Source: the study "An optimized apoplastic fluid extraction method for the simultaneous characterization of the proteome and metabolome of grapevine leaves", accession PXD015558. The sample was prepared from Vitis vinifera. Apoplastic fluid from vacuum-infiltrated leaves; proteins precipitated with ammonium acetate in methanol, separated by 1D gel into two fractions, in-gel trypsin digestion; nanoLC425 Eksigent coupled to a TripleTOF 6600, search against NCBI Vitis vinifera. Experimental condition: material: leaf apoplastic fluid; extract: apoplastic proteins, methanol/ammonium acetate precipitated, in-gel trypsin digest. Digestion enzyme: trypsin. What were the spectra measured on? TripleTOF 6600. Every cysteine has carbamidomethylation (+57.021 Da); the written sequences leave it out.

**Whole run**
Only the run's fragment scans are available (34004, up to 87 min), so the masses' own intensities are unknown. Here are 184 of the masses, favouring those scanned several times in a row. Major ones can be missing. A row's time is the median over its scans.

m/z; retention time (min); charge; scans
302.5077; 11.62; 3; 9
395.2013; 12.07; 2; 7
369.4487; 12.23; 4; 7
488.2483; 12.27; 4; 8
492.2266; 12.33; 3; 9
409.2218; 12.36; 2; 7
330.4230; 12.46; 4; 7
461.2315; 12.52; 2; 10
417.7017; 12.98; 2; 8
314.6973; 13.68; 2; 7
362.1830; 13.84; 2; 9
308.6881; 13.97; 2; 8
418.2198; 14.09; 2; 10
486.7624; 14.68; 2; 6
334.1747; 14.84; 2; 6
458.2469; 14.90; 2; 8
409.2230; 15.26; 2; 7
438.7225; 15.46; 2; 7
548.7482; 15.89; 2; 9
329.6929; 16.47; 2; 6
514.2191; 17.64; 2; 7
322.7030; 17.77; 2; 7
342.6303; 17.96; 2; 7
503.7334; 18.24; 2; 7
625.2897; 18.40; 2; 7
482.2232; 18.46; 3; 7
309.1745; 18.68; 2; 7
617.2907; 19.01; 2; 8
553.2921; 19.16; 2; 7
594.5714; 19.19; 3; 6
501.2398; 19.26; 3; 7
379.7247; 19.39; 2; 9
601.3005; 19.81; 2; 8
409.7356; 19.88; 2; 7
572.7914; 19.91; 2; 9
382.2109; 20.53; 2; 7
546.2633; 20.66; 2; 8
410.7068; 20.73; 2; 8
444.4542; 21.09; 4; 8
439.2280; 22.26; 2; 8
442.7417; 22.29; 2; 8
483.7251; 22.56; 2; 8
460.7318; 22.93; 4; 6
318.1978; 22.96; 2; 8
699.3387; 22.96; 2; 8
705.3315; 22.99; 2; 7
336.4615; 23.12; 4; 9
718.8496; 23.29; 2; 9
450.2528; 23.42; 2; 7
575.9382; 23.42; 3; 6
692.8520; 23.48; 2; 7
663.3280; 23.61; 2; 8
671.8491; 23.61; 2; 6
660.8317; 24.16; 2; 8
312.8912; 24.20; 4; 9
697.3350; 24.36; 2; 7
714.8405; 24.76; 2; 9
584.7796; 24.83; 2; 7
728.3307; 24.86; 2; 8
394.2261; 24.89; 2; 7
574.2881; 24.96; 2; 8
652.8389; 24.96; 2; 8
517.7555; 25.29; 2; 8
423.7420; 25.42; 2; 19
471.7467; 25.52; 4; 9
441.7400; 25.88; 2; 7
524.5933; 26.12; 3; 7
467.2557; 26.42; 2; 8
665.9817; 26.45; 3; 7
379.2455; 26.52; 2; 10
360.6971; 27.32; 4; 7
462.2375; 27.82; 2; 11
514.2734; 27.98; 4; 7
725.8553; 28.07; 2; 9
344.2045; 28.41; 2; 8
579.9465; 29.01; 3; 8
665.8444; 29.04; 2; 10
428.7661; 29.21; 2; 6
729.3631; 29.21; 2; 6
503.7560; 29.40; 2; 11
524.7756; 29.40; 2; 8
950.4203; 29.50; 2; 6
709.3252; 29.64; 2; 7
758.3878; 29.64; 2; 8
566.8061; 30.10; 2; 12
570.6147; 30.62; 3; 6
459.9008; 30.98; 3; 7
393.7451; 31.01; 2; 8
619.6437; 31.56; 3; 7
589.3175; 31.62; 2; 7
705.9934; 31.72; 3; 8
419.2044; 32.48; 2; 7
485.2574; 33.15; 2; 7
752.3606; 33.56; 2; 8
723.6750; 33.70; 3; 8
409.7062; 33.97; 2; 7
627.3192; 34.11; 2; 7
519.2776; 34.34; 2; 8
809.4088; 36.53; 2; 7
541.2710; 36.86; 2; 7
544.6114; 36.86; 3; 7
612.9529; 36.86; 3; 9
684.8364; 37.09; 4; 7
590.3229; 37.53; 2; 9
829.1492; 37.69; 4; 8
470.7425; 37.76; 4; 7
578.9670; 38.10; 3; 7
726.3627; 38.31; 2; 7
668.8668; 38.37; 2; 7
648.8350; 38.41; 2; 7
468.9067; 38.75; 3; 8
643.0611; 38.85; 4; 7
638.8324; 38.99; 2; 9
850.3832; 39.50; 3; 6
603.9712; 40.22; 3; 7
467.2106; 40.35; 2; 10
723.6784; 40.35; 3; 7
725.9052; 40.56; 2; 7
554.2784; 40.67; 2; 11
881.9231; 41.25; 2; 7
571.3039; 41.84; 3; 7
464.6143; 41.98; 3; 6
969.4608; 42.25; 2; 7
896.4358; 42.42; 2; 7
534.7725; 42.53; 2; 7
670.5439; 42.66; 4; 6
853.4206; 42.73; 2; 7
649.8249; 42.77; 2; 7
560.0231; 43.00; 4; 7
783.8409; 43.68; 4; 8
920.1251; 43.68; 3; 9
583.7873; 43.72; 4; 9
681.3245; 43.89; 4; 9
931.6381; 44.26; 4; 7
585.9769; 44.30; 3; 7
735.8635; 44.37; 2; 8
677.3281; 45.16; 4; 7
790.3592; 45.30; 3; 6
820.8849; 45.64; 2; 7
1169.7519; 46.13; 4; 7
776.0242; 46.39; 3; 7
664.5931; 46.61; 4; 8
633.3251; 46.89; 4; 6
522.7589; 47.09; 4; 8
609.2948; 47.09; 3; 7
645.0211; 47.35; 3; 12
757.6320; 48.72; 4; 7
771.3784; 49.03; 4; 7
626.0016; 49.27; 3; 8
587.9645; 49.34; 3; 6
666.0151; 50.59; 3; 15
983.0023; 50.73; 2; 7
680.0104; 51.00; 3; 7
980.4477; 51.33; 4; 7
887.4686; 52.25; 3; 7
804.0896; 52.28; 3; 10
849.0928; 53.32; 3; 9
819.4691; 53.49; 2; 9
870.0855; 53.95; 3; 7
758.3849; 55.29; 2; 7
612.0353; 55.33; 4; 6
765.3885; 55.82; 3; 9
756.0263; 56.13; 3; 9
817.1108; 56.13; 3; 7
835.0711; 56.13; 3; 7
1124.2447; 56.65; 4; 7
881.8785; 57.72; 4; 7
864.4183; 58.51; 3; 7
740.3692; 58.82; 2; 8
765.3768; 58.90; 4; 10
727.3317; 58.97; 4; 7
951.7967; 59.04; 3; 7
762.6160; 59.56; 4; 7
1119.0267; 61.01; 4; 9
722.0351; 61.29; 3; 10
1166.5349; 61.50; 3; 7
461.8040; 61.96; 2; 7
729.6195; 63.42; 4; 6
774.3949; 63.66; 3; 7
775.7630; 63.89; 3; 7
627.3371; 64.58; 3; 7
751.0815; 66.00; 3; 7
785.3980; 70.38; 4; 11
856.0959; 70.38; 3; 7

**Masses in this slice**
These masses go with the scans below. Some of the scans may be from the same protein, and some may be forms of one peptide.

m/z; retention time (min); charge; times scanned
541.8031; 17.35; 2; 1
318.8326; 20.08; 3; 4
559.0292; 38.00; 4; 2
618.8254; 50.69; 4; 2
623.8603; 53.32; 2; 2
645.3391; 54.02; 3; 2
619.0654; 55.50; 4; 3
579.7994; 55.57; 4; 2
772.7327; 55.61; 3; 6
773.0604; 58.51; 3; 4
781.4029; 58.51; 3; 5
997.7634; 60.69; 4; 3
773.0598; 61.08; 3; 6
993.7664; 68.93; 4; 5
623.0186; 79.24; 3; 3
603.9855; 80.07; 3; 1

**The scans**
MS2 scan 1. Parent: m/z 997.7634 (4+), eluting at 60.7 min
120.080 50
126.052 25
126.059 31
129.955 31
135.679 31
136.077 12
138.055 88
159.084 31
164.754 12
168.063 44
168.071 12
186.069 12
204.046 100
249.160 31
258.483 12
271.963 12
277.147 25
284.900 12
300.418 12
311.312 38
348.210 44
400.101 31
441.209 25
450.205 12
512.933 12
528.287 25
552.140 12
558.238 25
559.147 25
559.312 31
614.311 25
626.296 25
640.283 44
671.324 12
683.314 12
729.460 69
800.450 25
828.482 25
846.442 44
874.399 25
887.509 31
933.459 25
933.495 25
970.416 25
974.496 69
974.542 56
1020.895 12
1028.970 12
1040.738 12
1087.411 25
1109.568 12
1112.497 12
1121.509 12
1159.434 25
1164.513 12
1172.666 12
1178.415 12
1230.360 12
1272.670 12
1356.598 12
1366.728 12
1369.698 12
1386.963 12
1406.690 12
Peptide candidates:
1. YIAVGNEVSPSGAQAQFVLPAM(+15.99)QNINNAISSAGLGNQIK [60%]
Protein: glucan endo-1,3-beta-D-glucosidase (E13A_1, A0A438I656), if the peptide is right
Fragment assignments: immonium F = 120.080; immonium Y = 136.077; a2 = 249.160; b2 = 277.147; int(PSGAQ) = 441.209; y5 = 559.312; y8 = 800.450; b8 = 846.442; y9 = 887.509; b9 = 933.459; y10 = 974.542; y13 = 1272.670; b14-NH3 = 1356.598; y14-NH3 = 1369.698

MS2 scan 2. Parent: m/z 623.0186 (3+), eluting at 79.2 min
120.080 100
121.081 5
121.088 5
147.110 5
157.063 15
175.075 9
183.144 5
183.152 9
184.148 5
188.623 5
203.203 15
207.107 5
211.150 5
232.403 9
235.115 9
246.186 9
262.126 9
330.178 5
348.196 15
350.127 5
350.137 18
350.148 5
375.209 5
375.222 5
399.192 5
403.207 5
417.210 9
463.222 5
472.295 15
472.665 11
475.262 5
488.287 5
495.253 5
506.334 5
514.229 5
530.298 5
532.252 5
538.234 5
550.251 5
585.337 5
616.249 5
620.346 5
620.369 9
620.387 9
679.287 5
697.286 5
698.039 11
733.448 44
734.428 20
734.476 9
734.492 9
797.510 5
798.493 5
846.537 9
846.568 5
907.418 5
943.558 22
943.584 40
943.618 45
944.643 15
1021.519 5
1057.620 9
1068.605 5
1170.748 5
Peptide candidates:
1. SDFLSFLNPIINFLVK [99%]
Protein: glucan endo-1,3-beta-D-glucosidase (E13A_1, A0A438I656)
Fragment assignments: immonium F = 120.080; immonium F isotope = 121.081; y1 = 147.110; a2 = 175.075; y2 = 246.186; int(FLS-H2O) = 330.178; int(FLS) = 348.196; b3 = 350.137; b4 = 463.222; y8++ = 472.295; int(IINF) = 488.287; int(FLSF) = 495.253; y4 = 506.334; b5-H2O = 532.252; b5 = 550.251; int(PIINF) = 585.337; y5 = 620.369; b6-H2O = 679.287; y6 = 733.448; y7 = 846.537; b8-NH3 = 907.418; y8 = 943.584; b9 = 1021.519; y9 = 1057.620; y10 = 1170.748

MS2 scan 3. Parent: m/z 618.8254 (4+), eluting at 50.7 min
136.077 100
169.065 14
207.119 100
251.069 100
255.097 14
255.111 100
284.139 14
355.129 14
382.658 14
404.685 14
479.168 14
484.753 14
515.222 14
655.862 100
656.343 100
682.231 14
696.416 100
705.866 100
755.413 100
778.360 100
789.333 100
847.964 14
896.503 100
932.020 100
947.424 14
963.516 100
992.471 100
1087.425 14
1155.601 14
Peptide candidates:
1. NGNNLPAPGEVVALYNQYNIRR [60%]
Protein: glucan endo-1,3-beta-D-glucosidase (E13A_1, A0A438I656), if the peptide is right
Fragment assignments: immonium Y = 136.077; y10++ = 655.862; b8 = 778.360; y14++ = 847.964; y15++ = 896.503; y16++ = 932.020; b10-NH3 = 947.424; y7 = 963.516

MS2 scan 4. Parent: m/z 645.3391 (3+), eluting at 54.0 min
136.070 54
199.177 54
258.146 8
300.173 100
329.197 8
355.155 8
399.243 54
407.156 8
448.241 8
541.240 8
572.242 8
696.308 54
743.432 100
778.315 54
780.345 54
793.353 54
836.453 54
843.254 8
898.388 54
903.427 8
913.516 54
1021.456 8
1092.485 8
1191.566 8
Peptide candidates:
1. IWVFSGDTDAVVPVTATR [90%]
Protein: Carboxypeptidase (SCPL24, A0A438IHP1)
Fragment assignments: y2-H2O = 258.146; b2 = 300.173; y3-H2O = 329.197; b3 = 399.243; int(FSGD) = 407.156; y4 = 448.241; y7 = 743.432; y9 = 913.516; b9 = 1021.456; b10 = 1092.485; b11 = 1191.566

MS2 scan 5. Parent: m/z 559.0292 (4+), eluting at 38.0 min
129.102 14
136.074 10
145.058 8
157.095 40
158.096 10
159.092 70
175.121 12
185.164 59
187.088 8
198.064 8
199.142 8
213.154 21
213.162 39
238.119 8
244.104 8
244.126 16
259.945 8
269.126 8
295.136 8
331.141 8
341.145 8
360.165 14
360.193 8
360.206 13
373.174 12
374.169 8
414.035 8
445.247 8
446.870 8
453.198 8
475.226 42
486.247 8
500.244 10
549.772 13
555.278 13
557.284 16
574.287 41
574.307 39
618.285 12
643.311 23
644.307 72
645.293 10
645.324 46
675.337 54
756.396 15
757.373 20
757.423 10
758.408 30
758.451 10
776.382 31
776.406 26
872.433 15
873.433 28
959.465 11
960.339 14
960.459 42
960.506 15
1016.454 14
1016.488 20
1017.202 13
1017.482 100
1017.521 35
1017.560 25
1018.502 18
Peptide candidates:
1. IVVSESGWPSAGGTQTTVDNAR isolated at M+1 [90%]
Protein: glucan endo-1,3-beta-D-glucosidase (E13A_1, A0A438I656)
Fragment assignments: y1-NH3 = 158.096; immonium W = 159.092; y1 = 175.121; a2 = 185.164; b2 = 213.162; y4++ = 238.119; int(SGW) = 331.141; y3 = 360.193; y4 = 475.226; y5-NH3 = 557.284; y5 = 574.287; y6 = 675.337; y7-H2O = 758.408; y7 = 776.382

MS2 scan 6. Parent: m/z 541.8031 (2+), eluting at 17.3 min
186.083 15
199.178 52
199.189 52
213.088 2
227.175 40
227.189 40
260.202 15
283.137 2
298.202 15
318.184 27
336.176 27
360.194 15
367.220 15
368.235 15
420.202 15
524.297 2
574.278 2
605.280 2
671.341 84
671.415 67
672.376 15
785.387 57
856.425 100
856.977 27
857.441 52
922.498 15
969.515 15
Peptide candidates:
1. LLANPQQGGGK [99%]
Protein: Phytocyanin domain-containing protein (VITISV_011905, A5AWI2)
Fragment assignments: int(AN) = 186.083; a2 = 199.178; b2 = 227.175; int(ANP) = 283.137; b3 = 298.202; y4 = 318.184; y7++ = 336.176; y9-NH3++ = 420.202; y6 = 574.278; y7 = 671.341; y8 = 785.387; y9 = 856.425; y9 isotope = 857.441; y10 = 969.515

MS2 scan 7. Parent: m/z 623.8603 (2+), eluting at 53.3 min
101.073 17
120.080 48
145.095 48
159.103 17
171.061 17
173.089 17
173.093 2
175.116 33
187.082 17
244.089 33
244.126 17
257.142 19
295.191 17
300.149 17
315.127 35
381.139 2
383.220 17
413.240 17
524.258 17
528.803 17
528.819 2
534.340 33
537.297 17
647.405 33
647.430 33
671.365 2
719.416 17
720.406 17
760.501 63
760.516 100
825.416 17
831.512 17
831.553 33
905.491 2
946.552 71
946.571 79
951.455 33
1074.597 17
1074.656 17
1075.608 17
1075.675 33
Peptide candidates:
1. TAQDALIFLVR [99%]
Protein: Carboxypeptidase (SCPL24, A0A438IHP1)
Fragment assignments: immonium Q = 101.073; immonium F = 120.080; a2 = 145.095; b2 = 173.093; y1 = 175.116; int(AQD) = 315.127; int(DALI) = 413.240; y9-H2O++ = 528.819; y4 = 534.340; y5 = 647.430; y6 = 760.501; y7 = 831.553; y8 = 946.571; y9 = 1074.656

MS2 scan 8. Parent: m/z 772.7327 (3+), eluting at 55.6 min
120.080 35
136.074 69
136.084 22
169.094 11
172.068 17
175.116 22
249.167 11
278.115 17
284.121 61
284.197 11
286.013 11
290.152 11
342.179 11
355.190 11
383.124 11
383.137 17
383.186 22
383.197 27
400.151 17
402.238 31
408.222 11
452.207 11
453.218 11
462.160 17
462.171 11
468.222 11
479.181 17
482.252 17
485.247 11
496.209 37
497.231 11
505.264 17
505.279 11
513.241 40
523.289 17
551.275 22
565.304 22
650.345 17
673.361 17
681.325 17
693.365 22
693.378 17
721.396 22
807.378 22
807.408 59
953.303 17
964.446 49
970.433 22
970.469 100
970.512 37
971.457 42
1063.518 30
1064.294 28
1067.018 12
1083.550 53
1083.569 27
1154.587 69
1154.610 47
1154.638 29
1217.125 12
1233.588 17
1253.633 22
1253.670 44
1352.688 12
Peptide candidates:
1. NGNNLPAPGEVVALYNQYNIR [99%]
Protein: glucan endo-1,3-beta-D-glucosidase (E13A_1, A0A438I656)
Fragment assignments: immonium Y = 136.074; int(PA) = 169.094; b2 = 172.068; y1 = 175.116; int(YN) = 278.115; int(PGE) = 284.121; int(VAL) = 284.197; int(NNL) = 342.179; b4-NH3 = 383.137; int(PGEV) = 383.186; b4 = 400.151; y3 = 402.238; int(PAPGE) = 452.207; int(PGEVV) = 482.252; a5 = 485.247; b5-NH3 = 496.209; b5 = 513.241; int(PAPGEV) = 551.275; y4 = 565.304; b7 = 681.325; y5 = 693.365; y6 = 807.408; b10 = 964.446; y7 = 970.469; y7 isotope = 971.457; b11 = 1063.518; y8 = 1083.550; y9 = 1154.587; b13 = 1233.588; y10 = 1253.670; y11 = 1352.688

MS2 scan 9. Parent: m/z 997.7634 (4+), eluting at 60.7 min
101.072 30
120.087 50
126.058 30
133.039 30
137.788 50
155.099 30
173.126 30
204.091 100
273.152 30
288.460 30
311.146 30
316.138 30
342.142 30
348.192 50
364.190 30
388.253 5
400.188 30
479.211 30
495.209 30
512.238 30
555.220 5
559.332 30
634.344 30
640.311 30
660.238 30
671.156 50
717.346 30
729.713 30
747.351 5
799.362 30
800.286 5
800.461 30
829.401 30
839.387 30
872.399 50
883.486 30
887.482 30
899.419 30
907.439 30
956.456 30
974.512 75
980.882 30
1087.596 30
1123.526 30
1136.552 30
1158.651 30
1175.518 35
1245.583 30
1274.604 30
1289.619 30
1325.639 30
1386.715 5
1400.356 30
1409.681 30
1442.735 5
Peptide candidates:
1. YIAVGNEVSPSGAQAQFVLPAM(+15.99)QNINNAISSAGLGNQIK [90%]
Protein: glucan endo-1,3-beta-D-glucosidase (E13A_1, A0A438I656)
Fragment assignments: immonium Q = 101.072; b3 = 348.192; y3 = 388.253; int(PSGAQA) = 512.238; y5 = 559.332; b7 = 747.351; y8 = 800.461; b8-NH3 = 829.401; y9 = 887.482; y10 = 974.512; y11 = 1087.596; y12 = 1158.651; b13 = 1245.583; y14 = 1386.715

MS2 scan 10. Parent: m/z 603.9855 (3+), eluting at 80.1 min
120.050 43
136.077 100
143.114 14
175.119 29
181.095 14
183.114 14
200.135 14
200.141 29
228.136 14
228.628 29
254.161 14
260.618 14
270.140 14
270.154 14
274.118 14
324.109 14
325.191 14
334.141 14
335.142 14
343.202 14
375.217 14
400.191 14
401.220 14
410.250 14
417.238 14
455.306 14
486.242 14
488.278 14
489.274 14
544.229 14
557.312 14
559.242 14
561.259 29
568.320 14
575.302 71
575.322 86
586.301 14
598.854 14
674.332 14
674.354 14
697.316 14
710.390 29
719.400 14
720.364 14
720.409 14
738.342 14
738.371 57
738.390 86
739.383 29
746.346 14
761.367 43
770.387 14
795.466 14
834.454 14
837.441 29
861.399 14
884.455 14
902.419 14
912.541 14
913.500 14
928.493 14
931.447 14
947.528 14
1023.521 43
Peptide candidates:
1. NLFDAILDAVYSALER [99%]
Protein: glucan endo-1,3-beta-D-glucosidase (E13A_1, A0A438I656)
Fragment assignments: immonium Y = 136.077; y1 = 175.119; a2 = 200.141; b2 = 228.136; int(FDA) = 334.141; b3 = 375.217; y3 = 417.238; y4 = 488.278; b5-NH3 = 544.229; y5-H2O = 557.312; b5 = 561.259; y5 = 575.322; b6 = 674.354; y6-H2O = 720.364; y6 = 738.371; y6 isotope = 739.383; b7-NH3 = 770.387; y7 = 837.441; b8-H2O = 884.455; y9 = 1023.521

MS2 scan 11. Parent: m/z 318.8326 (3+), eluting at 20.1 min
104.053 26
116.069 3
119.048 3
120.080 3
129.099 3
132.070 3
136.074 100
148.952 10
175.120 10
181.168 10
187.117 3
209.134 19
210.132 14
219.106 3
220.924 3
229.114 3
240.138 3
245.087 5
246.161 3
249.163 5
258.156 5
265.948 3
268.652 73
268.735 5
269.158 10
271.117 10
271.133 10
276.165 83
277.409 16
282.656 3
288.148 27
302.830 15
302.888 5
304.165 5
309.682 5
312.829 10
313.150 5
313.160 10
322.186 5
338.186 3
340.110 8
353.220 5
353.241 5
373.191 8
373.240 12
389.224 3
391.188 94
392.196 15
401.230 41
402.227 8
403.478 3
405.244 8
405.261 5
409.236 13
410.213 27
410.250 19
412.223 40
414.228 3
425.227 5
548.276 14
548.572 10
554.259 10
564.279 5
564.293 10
Peptide candidates:
1. MRLYDTR [99%]
Protein: glucan endo-1,3-beta-D-glucosidase (E13A_1, A0A438I656)
Fragment assignments: immonium M = 104.053; immonium Y = 136.074; y1 = 175.120; y2-H2O = 258.156; b2-NH3 = 271.117; y2 = 276.165; b4++ = 282.656; b2 = 288.148; parent-H2O+++ = 312.829; parent-NH3+++ = 313.160; y3-H2O = 373.191; a3 = 373.240; y3 = 391.188; y3 isotope = 392.196; b3 = 401.230; b3 isotope = 402.227; y6++ = 412.223; int(RLYD) = 548.276; y4 = 554.259; b4 = 564.293

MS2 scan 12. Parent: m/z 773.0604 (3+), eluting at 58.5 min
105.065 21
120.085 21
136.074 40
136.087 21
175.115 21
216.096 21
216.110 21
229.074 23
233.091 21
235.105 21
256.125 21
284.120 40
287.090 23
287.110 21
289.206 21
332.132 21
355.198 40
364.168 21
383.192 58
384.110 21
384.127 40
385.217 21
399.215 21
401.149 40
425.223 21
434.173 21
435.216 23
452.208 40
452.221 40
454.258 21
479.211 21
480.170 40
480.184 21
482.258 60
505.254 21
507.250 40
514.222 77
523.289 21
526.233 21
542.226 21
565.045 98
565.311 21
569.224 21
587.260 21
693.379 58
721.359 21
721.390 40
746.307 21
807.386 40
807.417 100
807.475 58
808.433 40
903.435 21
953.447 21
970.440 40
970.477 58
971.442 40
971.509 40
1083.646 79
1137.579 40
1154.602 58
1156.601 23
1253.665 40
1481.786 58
Relative to scan 8, the neutral mass is about 0.98 Da heavier. The peaks in common include that scan's y1, y4, y5, y6, y7, y9 and y10. Moved by the same mass: scan 8's b5 to 514.222.
Peptide candidates:
1. N(+0.98)GNNLPAPGEVVALYNQYNIR [70%]
2. NGN(+0.98)NLPAPGEVVALYNQYNIR [15%]
3. NGNN(+0.98)LPAPGEVVALYNQYNIR [10%]
The fragments leave the site open.
Protein: glucan endo-1,3-beta-D-glucosidase (E13A_1, A0A438I656)
Fragment assignments, taking the likeliest candidate: immonium Y = 136.074; y1 = 175.115; int(PGEV) = 383.192; b4-NH3 = 384.110; y3-NH3 = 385.217; b4 = 401.149; int(PAPGE) = 452.221; int(PGEVV) = 482.258; b5 = 514.222; y4 = 565.311; y5 = 693.379; y6 = 807.417; y6 isotope = 808.433; y7-NH3 = 953.447; y7 = 970.477; y9-NH3 = 1137.579; y9 = 1154.602; y10 = 1253.665; y12 = 1481.786

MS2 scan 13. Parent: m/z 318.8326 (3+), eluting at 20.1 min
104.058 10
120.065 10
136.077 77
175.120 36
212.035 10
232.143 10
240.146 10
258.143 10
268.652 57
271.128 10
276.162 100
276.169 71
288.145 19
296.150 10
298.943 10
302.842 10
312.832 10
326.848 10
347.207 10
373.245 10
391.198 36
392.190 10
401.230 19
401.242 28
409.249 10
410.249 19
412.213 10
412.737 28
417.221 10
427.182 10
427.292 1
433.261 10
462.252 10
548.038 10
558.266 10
The same precursor as scan 11 and at about the same time. The peaks in common include scan 11's b2, b3, y1, y2, y3 and y6++.
Peptide candidates:
1. MRLYDTR [99%]
Protein: glucan endo-1,3-beta-D-glucosidase (E13A_1, A0A438I656)
Fragment assignments: immonium Y = 136.077; y1 = 175.120; b2-NH3 = 271.128; y2 = 276.169; b2 = 288.145; parent-H2O+++ = 312.832; a3 = 373.245; y3 = 391.198; b3 = 401.230; y6++ = 412.213; int(RLY) = 433.261

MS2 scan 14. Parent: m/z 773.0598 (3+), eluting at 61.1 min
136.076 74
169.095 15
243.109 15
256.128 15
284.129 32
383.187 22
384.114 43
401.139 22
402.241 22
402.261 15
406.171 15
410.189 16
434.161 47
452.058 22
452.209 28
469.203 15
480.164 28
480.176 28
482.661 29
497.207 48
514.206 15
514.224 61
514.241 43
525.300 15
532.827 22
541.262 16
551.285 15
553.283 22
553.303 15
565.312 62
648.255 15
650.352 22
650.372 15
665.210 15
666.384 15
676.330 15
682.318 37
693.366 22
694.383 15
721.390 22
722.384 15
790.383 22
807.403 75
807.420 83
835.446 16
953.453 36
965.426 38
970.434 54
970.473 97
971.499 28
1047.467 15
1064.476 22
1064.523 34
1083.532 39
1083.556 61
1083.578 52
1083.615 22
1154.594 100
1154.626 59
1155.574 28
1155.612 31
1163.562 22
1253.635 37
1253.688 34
Relative to scan 8, this peptide measures about 0.98 Da heavier. Recurring here: scan 8's y3, y4, y5, y6, y7, y8, y9 and y10. Shifted by that mass: scan 8's b4 to 401.139, b5 to 514.224, b7 to 682.318, b10 to 965.426, b11 to 1064.523.
Peptide candidates:
1. N(+0.98)GNNLPAPGEVVALYNQYNIR [80%]
2. NGN(+0.98)NLPAPGEVVALYNQYNIR [10%]
3. NGNN(+0.98)LPAPGEVVALYNQYNIR [5%]
The fragments leave the site open.
Protein: glucan endo-1,3-beta-D-glucosidase (E13A_1, A0A438I656)
Fragment assignments, taking the likeliest candidate: immonium Y = 136.076; int(PA) = 169.095; int(NQ) = 243.109; int(PGE) = 284.129; int(PGEV) = 383.187; b4-NH3 = 384.114; b4 = 401.139; y3 = 402.241; int(YNQ) = 406.171; int(PAPGE) = 452.209; b5-NH3 = 497.207; b5 = 514.224; int(PAPGEV) = 551.285; int(PGEVVA) = 553.303; y4 = 565.312; y5-NH3 = 676.330; b7 = 682.318; y5 = 693.366; y6-NH3 = 790.383; y6 = 807.403; y7-NH3 = 953.453; b10 = 965.426; y7 = 970.473; b11-NH3 = 1047.467; b11 = 1064.523; y8 = 1083.556; y9 = 1154.594; y9 isotope = 1155.612; b12 = 1163.562; y10 = 1253.688

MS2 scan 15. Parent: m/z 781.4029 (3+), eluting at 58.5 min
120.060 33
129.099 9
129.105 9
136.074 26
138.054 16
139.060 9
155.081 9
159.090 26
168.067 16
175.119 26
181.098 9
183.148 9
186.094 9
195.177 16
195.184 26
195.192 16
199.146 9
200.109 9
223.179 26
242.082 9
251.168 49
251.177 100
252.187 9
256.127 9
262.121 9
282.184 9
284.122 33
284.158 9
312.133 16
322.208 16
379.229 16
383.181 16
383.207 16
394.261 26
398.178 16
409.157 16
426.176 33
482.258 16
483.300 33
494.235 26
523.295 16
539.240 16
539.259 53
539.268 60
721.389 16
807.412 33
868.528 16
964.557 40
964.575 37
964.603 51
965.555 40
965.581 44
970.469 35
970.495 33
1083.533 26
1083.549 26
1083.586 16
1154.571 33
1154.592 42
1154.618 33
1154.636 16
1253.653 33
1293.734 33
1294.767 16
Peptide candidates:
1. (+26.02)-NGNNLPAPGEVVALYNQYNIR [40%]
Protein: glucan endo-1,3-beta-D-glucosidase (E13A_1, A0A438I656), if the peptide is right
Fragment assignments: immonium Y = 136.074; y1 = 175.119; int(LPA) = 282.184; int(PGE) = 284.122; b3 = 312.133; int(LPAP) = 379.229; a4 = 398.178; b4-NH3 = 409.157; b4 = 426.176; int(PGEVV) = 482.258; b5 = 539.259; y6 = 807.412; y7 = 970.469; y8 = 1083.549; y9 = 1154.592; y10 = 1253.653

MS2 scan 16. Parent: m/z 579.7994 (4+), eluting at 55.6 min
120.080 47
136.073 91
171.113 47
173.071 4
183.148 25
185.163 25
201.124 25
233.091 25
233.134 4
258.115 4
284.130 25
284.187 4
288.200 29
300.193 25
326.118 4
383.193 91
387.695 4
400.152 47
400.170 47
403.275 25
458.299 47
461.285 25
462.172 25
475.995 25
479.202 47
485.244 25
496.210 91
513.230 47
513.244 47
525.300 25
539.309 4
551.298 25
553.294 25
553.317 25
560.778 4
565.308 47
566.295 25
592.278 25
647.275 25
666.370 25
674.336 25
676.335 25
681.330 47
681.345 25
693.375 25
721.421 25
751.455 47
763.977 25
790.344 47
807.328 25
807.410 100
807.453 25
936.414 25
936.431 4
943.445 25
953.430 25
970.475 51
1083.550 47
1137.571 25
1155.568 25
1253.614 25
The same neutral mass as scan 8, at another charge and at about the same time. Recurring here: scan 8's b4, b5, b7, y4, y5, y6, y7 and y8.
Peptide candidates:
1. NGNNLPAPGEVVALYNQYNIR [99%]
Protein: glucan endo-1,3-beta-D-glucosidase (E13A_1, A0A438I656)
Fragment assignments: immonium Y = 136.073; a3 = 258.115; y2 = 288.200; int(PGEV) = 383.193; b4 = 400.152; a5 = 485.244; b5-NH3 = 496.210; b5 = 513.244; int(PGEVVA) = 553.294; y4 = 565.308; b6-H2O = 592.278; y5-NH3 = 676.335; b7 = 681.330; y5 = 693.375; y6 = 807.410; y7-NH3 = 953.430; y7 = 970.475; y8 = 1083.550; y9-NH3 = 1137.571

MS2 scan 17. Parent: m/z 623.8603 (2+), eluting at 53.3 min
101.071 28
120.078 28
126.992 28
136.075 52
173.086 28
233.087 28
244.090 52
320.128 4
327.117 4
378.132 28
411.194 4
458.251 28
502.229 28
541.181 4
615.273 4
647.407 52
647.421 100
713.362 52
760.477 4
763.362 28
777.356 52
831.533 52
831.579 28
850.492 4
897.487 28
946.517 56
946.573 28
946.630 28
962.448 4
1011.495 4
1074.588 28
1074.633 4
The same precursor as scan 7 and at about the same time. Shared peaks include scan 7's y5, y8 and y9.
Peptide candidates:
1. TAQDALIFLVR [99%]
Protein: Carboxypeptidase (SCPL24, A0A438IHP1)
Fragment assignments: immonium Q = 101.071; immonium F = 120.078; b2 = 173.086; y5 = 647.421; b7 = 713.362; y6 = 760.477; y7 = 831.533; y8 = 946.573; y9 = 1074.633

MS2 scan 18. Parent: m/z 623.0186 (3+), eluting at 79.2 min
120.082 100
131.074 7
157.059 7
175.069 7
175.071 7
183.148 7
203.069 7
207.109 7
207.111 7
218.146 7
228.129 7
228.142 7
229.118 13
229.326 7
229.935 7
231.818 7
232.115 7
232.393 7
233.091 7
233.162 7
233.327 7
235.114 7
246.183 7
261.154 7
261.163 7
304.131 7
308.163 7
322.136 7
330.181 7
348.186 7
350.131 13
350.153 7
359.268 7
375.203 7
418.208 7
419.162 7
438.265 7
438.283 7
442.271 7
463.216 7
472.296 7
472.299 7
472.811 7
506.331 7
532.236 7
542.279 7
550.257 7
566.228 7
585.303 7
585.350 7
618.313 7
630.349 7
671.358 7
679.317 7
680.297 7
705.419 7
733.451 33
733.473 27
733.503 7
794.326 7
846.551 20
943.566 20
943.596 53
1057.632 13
The same precursor as scan 2 and at about the same time. Recurring here: scan 2's b5, y2, y4, y6, y7, y8, y8++ and y9.
Peptide candidates:
1. SDFLSFLNPIINFLVK [99%]
Protein: glucan endo-1,3-beta-D-glucosidase (E13A_1, A0A438I656)
Fragment assignments: immonium F = 120.082; a2 = 175.071; b2 = 203.069; int(LN) = 228.129; int(FL-CO) = 233.162; y2 = 246.183; int(FL) = 261.154; a3 = 322.136; int(FLS-H2O) = 330.181; int(FLS) = 348.186; b3 = 350.131; y3 = 359.268; int(FLN) = 375.203; int(LNPI) = 438.265; b4 = 463.216; y8++ = 472.299; y4 = 506.331; b5-H2O = 532.236; b5 = 550.257; b6-H2O = 679.317; y6 = 733.451; y7 = 846.551; y8 = 943.596; y9 = 1057.632

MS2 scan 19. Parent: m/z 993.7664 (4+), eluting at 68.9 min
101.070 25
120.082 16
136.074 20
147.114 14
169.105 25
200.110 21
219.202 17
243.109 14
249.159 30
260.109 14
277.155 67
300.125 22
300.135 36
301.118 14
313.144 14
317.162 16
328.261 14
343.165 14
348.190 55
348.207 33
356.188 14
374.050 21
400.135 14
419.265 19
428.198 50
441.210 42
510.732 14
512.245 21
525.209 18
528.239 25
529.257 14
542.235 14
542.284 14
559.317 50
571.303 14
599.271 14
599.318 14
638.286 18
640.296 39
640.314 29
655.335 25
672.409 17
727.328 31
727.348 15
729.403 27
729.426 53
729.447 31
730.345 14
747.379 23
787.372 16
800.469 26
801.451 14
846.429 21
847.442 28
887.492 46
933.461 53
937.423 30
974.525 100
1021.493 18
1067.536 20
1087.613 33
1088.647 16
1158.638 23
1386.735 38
Relative to scan 9, the neutral mass is about 15.99 Da lighter. The peaks in common include scan 9's b3, y8, y9, y10, y11, y12 and y14.
Peptide candidates:
1. YIAVGNEVSPSGAQAQFVLPAMQNINNAISSAGLGNQIK [90%]
Protein: glucan endo-1,3-beta-D-glucosidase (E13A_1, A0A438I656)
Fragment assignments: immonium Q = 101.070; immonium F = 120.082; immonium Y = 136.074; y1 = 147.114; int(QN) = 243.109; a2 = 249.159; int(MQ) = 260.109; b2 = 277.155; int(PAM) = 300.135; int(GNE) = 301.118; int(NEV) = 343.165; b3 = 348.190; int(QNI) = 356.188; int(PAMQ) = 428.198; int(PSGAQ) = 441.210; int(PSGAQA) = 512.245; int(PAMQN) = 542.235; y5-NH3 = 542.284; y5 = 559.317; y12-NH3++ = 571.303; y6 = 672.409; y7 = 729.426; b7-NH3 = 730.345; b7 = 747.379; y8 = 800.469; b8 = 846.429; y9 = 887.492; b9 = 933.461; y10 = 974.525; y11 = 1087.613; y12 = 1158.638; y14 = 1386.735

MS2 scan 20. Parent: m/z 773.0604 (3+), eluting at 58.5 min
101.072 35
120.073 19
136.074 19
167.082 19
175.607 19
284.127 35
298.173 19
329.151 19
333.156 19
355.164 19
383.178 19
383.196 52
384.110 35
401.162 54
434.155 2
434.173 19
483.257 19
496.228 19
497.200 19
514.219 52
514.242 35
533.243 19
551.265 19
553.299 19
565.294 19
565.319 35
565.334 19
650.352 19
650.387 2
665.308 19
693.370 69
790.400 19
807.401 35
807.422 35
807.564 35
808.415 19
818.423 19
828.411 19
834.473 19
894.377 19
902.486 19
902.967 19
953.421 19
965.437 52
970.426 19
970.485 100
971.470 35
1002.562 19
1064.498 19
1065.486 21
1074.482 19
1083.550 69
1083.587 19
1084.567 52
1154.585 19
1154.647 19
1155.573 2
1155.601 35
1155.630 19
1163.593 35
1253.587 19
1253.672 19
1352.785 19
Compared with scan 8, the neutral mass is about 0.98 Da heavier. Shared peaks include scan 8's y5, y6, y7, y8, y9 and y10. Moved by the same mass: scan 8's b5 to 514.219, b10 to 965.437, b11 to 1064.498.
Peptide candidates:
1. N(+0.98)GNNLPAPGEVVALYNQYNIR [75%]
2. NGN(+0.98)NLPAPGEVVALYNQYNIR [15%]
3. NGNN(+0.98)LPAPGEVVALYNQYNIR [5%]
The fragments leave the site open.
Protein: glucan endo-1,3-beta-D-glucosidase (E13A_1, A0A438I656)
Fragment assignments, taking the likeliest candidate: immonium Q = 101.072; immonium Y = 136.074; int(PGE) = 284.127; int(APGE) = 355.164; int(PGEV) = 383.196; b4-NH3 = 384.110; b5-H2O = 496.228; b5-NH3 = 497.200; b5 = 514.219; int(PGEVVA) = 553.299; y4 = 565.319; b7-NH3 = 665.308; y5 = 693.370; y6-NH3 = 790.400; y6 = 807.401; y6 isotope = 808.415; y14++ = 818.423; y16++ = 902.486; y7-NH3 = 953.421; b10 = 965.437; y7 = 970.485; b11 = 1064.498; b11 isotope = 1065.486; y8 = 1083.550; y8 isotope = 1084.567; y9 = 1154.585; y9 isotope = 1155.573; b12 = 1163.593; y10 = 1253.672; y11 = 1352.785

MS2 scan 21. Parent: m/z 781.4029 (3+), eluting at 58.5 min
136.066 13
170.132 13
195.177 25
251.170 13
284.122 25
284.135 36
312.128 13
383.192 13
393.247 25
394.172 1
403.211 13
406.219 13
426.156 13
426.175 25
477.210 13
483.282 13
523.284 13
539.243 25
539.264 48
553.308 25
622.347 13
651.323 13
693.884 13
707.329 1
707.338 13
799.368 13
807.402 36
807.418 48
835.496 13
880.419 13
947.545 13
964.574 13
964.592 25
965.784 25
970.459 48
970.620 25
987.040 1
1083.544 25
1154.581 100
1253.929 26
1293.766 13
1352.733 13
Peptide candidates:
1. (+26.02)-NGNNLPAPGEVVALYNQYNIR [40%]
Protein: glucan endo-1,3-beta-D-glucosidase (E13A_1, A0A438I656), if the peptide is right
Fragment assignments: int(PGE) = 284.122; a3 = 284.135; b3 = 312.128; int(PGEV) = 383.192; b4 = 426.175; y7-NH3++ = 477.210; b5 = 539.264; b7 = 707.338; y6 = 807.418; y7 = 970.459; y8 = 1083.544; y9 = 1154.581; y11 = 1352.733

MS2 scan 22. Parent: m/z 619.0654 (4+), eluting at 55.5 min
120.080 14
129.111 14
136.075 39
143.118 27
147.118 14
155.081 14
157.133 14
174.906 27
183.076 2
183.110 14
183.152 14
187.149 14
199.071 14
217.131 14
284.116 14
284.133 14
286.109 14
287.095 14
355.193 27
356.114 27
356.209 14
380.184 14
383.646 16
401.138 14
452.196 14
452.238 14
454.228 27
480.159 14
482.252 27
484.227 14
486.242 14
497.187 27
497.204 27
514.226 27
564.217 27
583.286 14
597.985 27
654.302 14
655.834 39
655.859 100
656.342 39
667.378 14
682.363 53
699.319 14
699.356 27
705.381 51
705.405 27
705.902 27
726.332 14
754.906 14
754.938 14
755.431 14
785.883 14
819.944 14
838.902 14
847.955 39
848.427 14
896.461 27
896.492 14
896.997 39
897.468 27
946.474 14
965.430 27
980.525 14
Peptide candidates:
1. N(+0.98)GNNLPAPGEVVALYNQYNIRR [55%]
2. NGN(+0.98)NLPAPGEVVALYNQYNIRR [15%]
3. NGNN(+0.98)LPAPGEVVALYNQYNIRR [5%]
The fragments leave the site open.
Protein: glucan endo-1,3-beta-D-glucosidase (E13A_1, A0A438I656), if the peptide is right
Fragment assignments, taking the likeliest candidate: immonium R = 129.111; immonium Y = 136.075; int(GNN) = 286.109; b3 = 287.095; b4 = 401.138; y7++ = 482.252; b5-NH3 = 497.204; b5 = 514.226; y15+++ = 597.985; y10++ = 655.859; y11++ = 705.381; y12++ = 754.906; y14++ = 847.955; y15++ = 896.492; y7-NH3 = 946.474; b10 = 965.430; y17++ = 980.525

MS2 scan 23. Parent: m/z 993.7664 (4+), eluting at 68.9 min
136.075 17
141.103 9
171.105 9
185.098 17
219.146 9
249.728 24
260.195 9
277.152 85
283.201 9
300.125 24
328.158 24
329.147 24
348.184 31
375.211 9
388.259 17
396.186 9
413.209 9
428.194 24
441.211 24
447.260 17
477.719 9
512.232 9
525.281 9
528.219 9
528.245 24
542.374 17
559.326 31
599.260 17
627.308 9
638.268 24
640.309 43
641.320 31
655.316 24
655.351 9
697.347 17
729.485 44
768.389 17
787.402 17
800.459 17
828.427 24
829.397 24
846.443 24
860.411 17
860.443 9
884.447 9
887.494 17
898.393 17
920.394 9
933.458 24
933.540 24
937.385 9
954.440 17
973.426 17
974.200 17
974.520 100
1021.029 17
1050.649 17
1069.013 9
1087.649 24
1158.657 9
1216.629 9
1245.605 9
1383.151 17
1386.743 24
Same precursor as scan 19 and at about the same time. Recurring here: scan 19's b8, b9, y5, y8, y9, y10, y12 and y14.
Peptide candidates:
1. YIAVGNEVSPSGAQAQFVLPAMQNINNAISSAGLGNQIK [90%]
Protein: glucan endo-1,3-beta-D-glucosidase (E13A_1, A0A438I656)
Fragment assignments: immonium Y = 136.075; y2 = 260.195; b2 = 277.152; int(NNA) = 300.125; int(QAQ) = 328.158; int(SPSG) = 329.147; b3 = 348.184; y3 = 388.259; int(EVSP) = 413.209; int(PAMQ) = 428.194; int(PSGAQ) = 441.211; b4 = 447.260; y5 = 559.326; int(PAMQNI) = 655.316; y8 = 800.459; b8-H2O = 828.427; b8-NH3 = 829.397; b8 = 846.443; y9 = 887.494; b9 = 933.458; y10 = 974.520; y20++ = 1021.029; y11 = 1087.649; y12 = 1158.657; b13 = 1245.605; y14 = 1386.743

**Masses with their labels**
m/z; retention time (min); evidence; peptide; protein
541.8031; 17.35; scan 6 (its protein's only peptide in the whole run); LLANPQQGGGK; Phytocyanin domain-containing protein (A5AWI2) (rests on one peptide)
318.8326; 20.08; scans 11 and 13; MRLYDTR; glucan endo-1,3-beta-D-glucosidase (A0A438I656)
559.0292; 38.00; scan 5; IVVSESGWPSAGGTQTTVDNAR isolated at M+1; glucan endo-1,3-beta-D-glucosidase (A0A438I656)
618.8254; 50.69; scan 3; NGNNLPAPGEVVALYNQYNIRR (uncertain); glucan endo-1,3-beta-D-glucosidase (A0A438I656), if the peptide is right
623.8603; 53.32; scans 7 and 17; TAQDALIFLVR; SCPL24
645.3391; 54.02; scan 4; IWVFSGDTDAVVPVTATR; SCPL24
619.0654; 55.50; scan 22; N(+0.98)GNNLPAPGEVVALYNQYNIRR (uncertain); glucan endo-1,3-beta-D-glucosidase (A0A438I656), if the peptide is right
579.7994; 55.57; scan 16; NGNNLPAPGEVVALYNQYNIR; glucan endo-1,3-beta-D-glucosidase (A0A438I656)
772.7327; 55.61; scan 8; NGNNLPAPGEVVALYNQYNIR; glucan endo-1,3-beta-D-glucosidase (A0A438I656)
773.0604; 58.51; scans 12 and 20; N(+0.98)GNNLPAPGEVVALYNQYNIR (site uncertain); glucan endo-1,3-beta-D-glucosidase (A0A438I656)
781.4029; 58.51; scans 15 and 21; (+26.02)-NGNNLPAPGEVVALYNQYNIR (only a guess); glucan endo-1,3-beta-D-glucosidase (A0A438I656), if the peptide is right
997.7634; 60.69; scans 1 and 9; YIAVGNEVSPSGAQAQFVLPAM(+15.99)QNINNAISSAGLGNQIK; glucan endo-1,3-beta-D-glucosidase (A0A438I656)
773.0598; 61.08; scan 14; N(+0.98)GNNLPAPGEVVALYNQYNIR (site uncertain); glucan endo-1,3-beta-D-glucosidase (A0A438I656)
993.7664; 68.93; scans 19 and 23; YIAVGNEVSPSGAQAQFVLPAMQNINNAISSAGLGNQIK; glucan endo-1,3-beta-D-glucosidase (A0A438I656)
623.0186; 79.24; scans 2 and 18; SDFLSFLNPIINFLVK; glucan endo-1,3-beta-D-glucosidase (A0A438I656)
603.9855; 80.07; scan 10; NLFDAILDAVYSALER; glucan endo-1,3-beta-D-glucosidase (A0A438I656)

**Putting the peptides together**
- Scans 2, 5, 8, 9, 10, 11, 12, 13, 14, 16, 18, 19, 20 and 23: 6 peptides of glucan endo-1,3-beta-D-glucosidase (E13A_1, A0A438I656). These scans cover residues 42-62, 64-70, 121-159, 182-197, 237-252 and 260-281 of its 340 residues. Scans 1, 3, 15, 21 and 22 may belong here too.
- Scans 4, 7 and 17: 2 peptides of Carboxypeptidase (SCPL24, A0A438IHP1). These scans cover residues 157-167 and 380-397 of its 469 residues.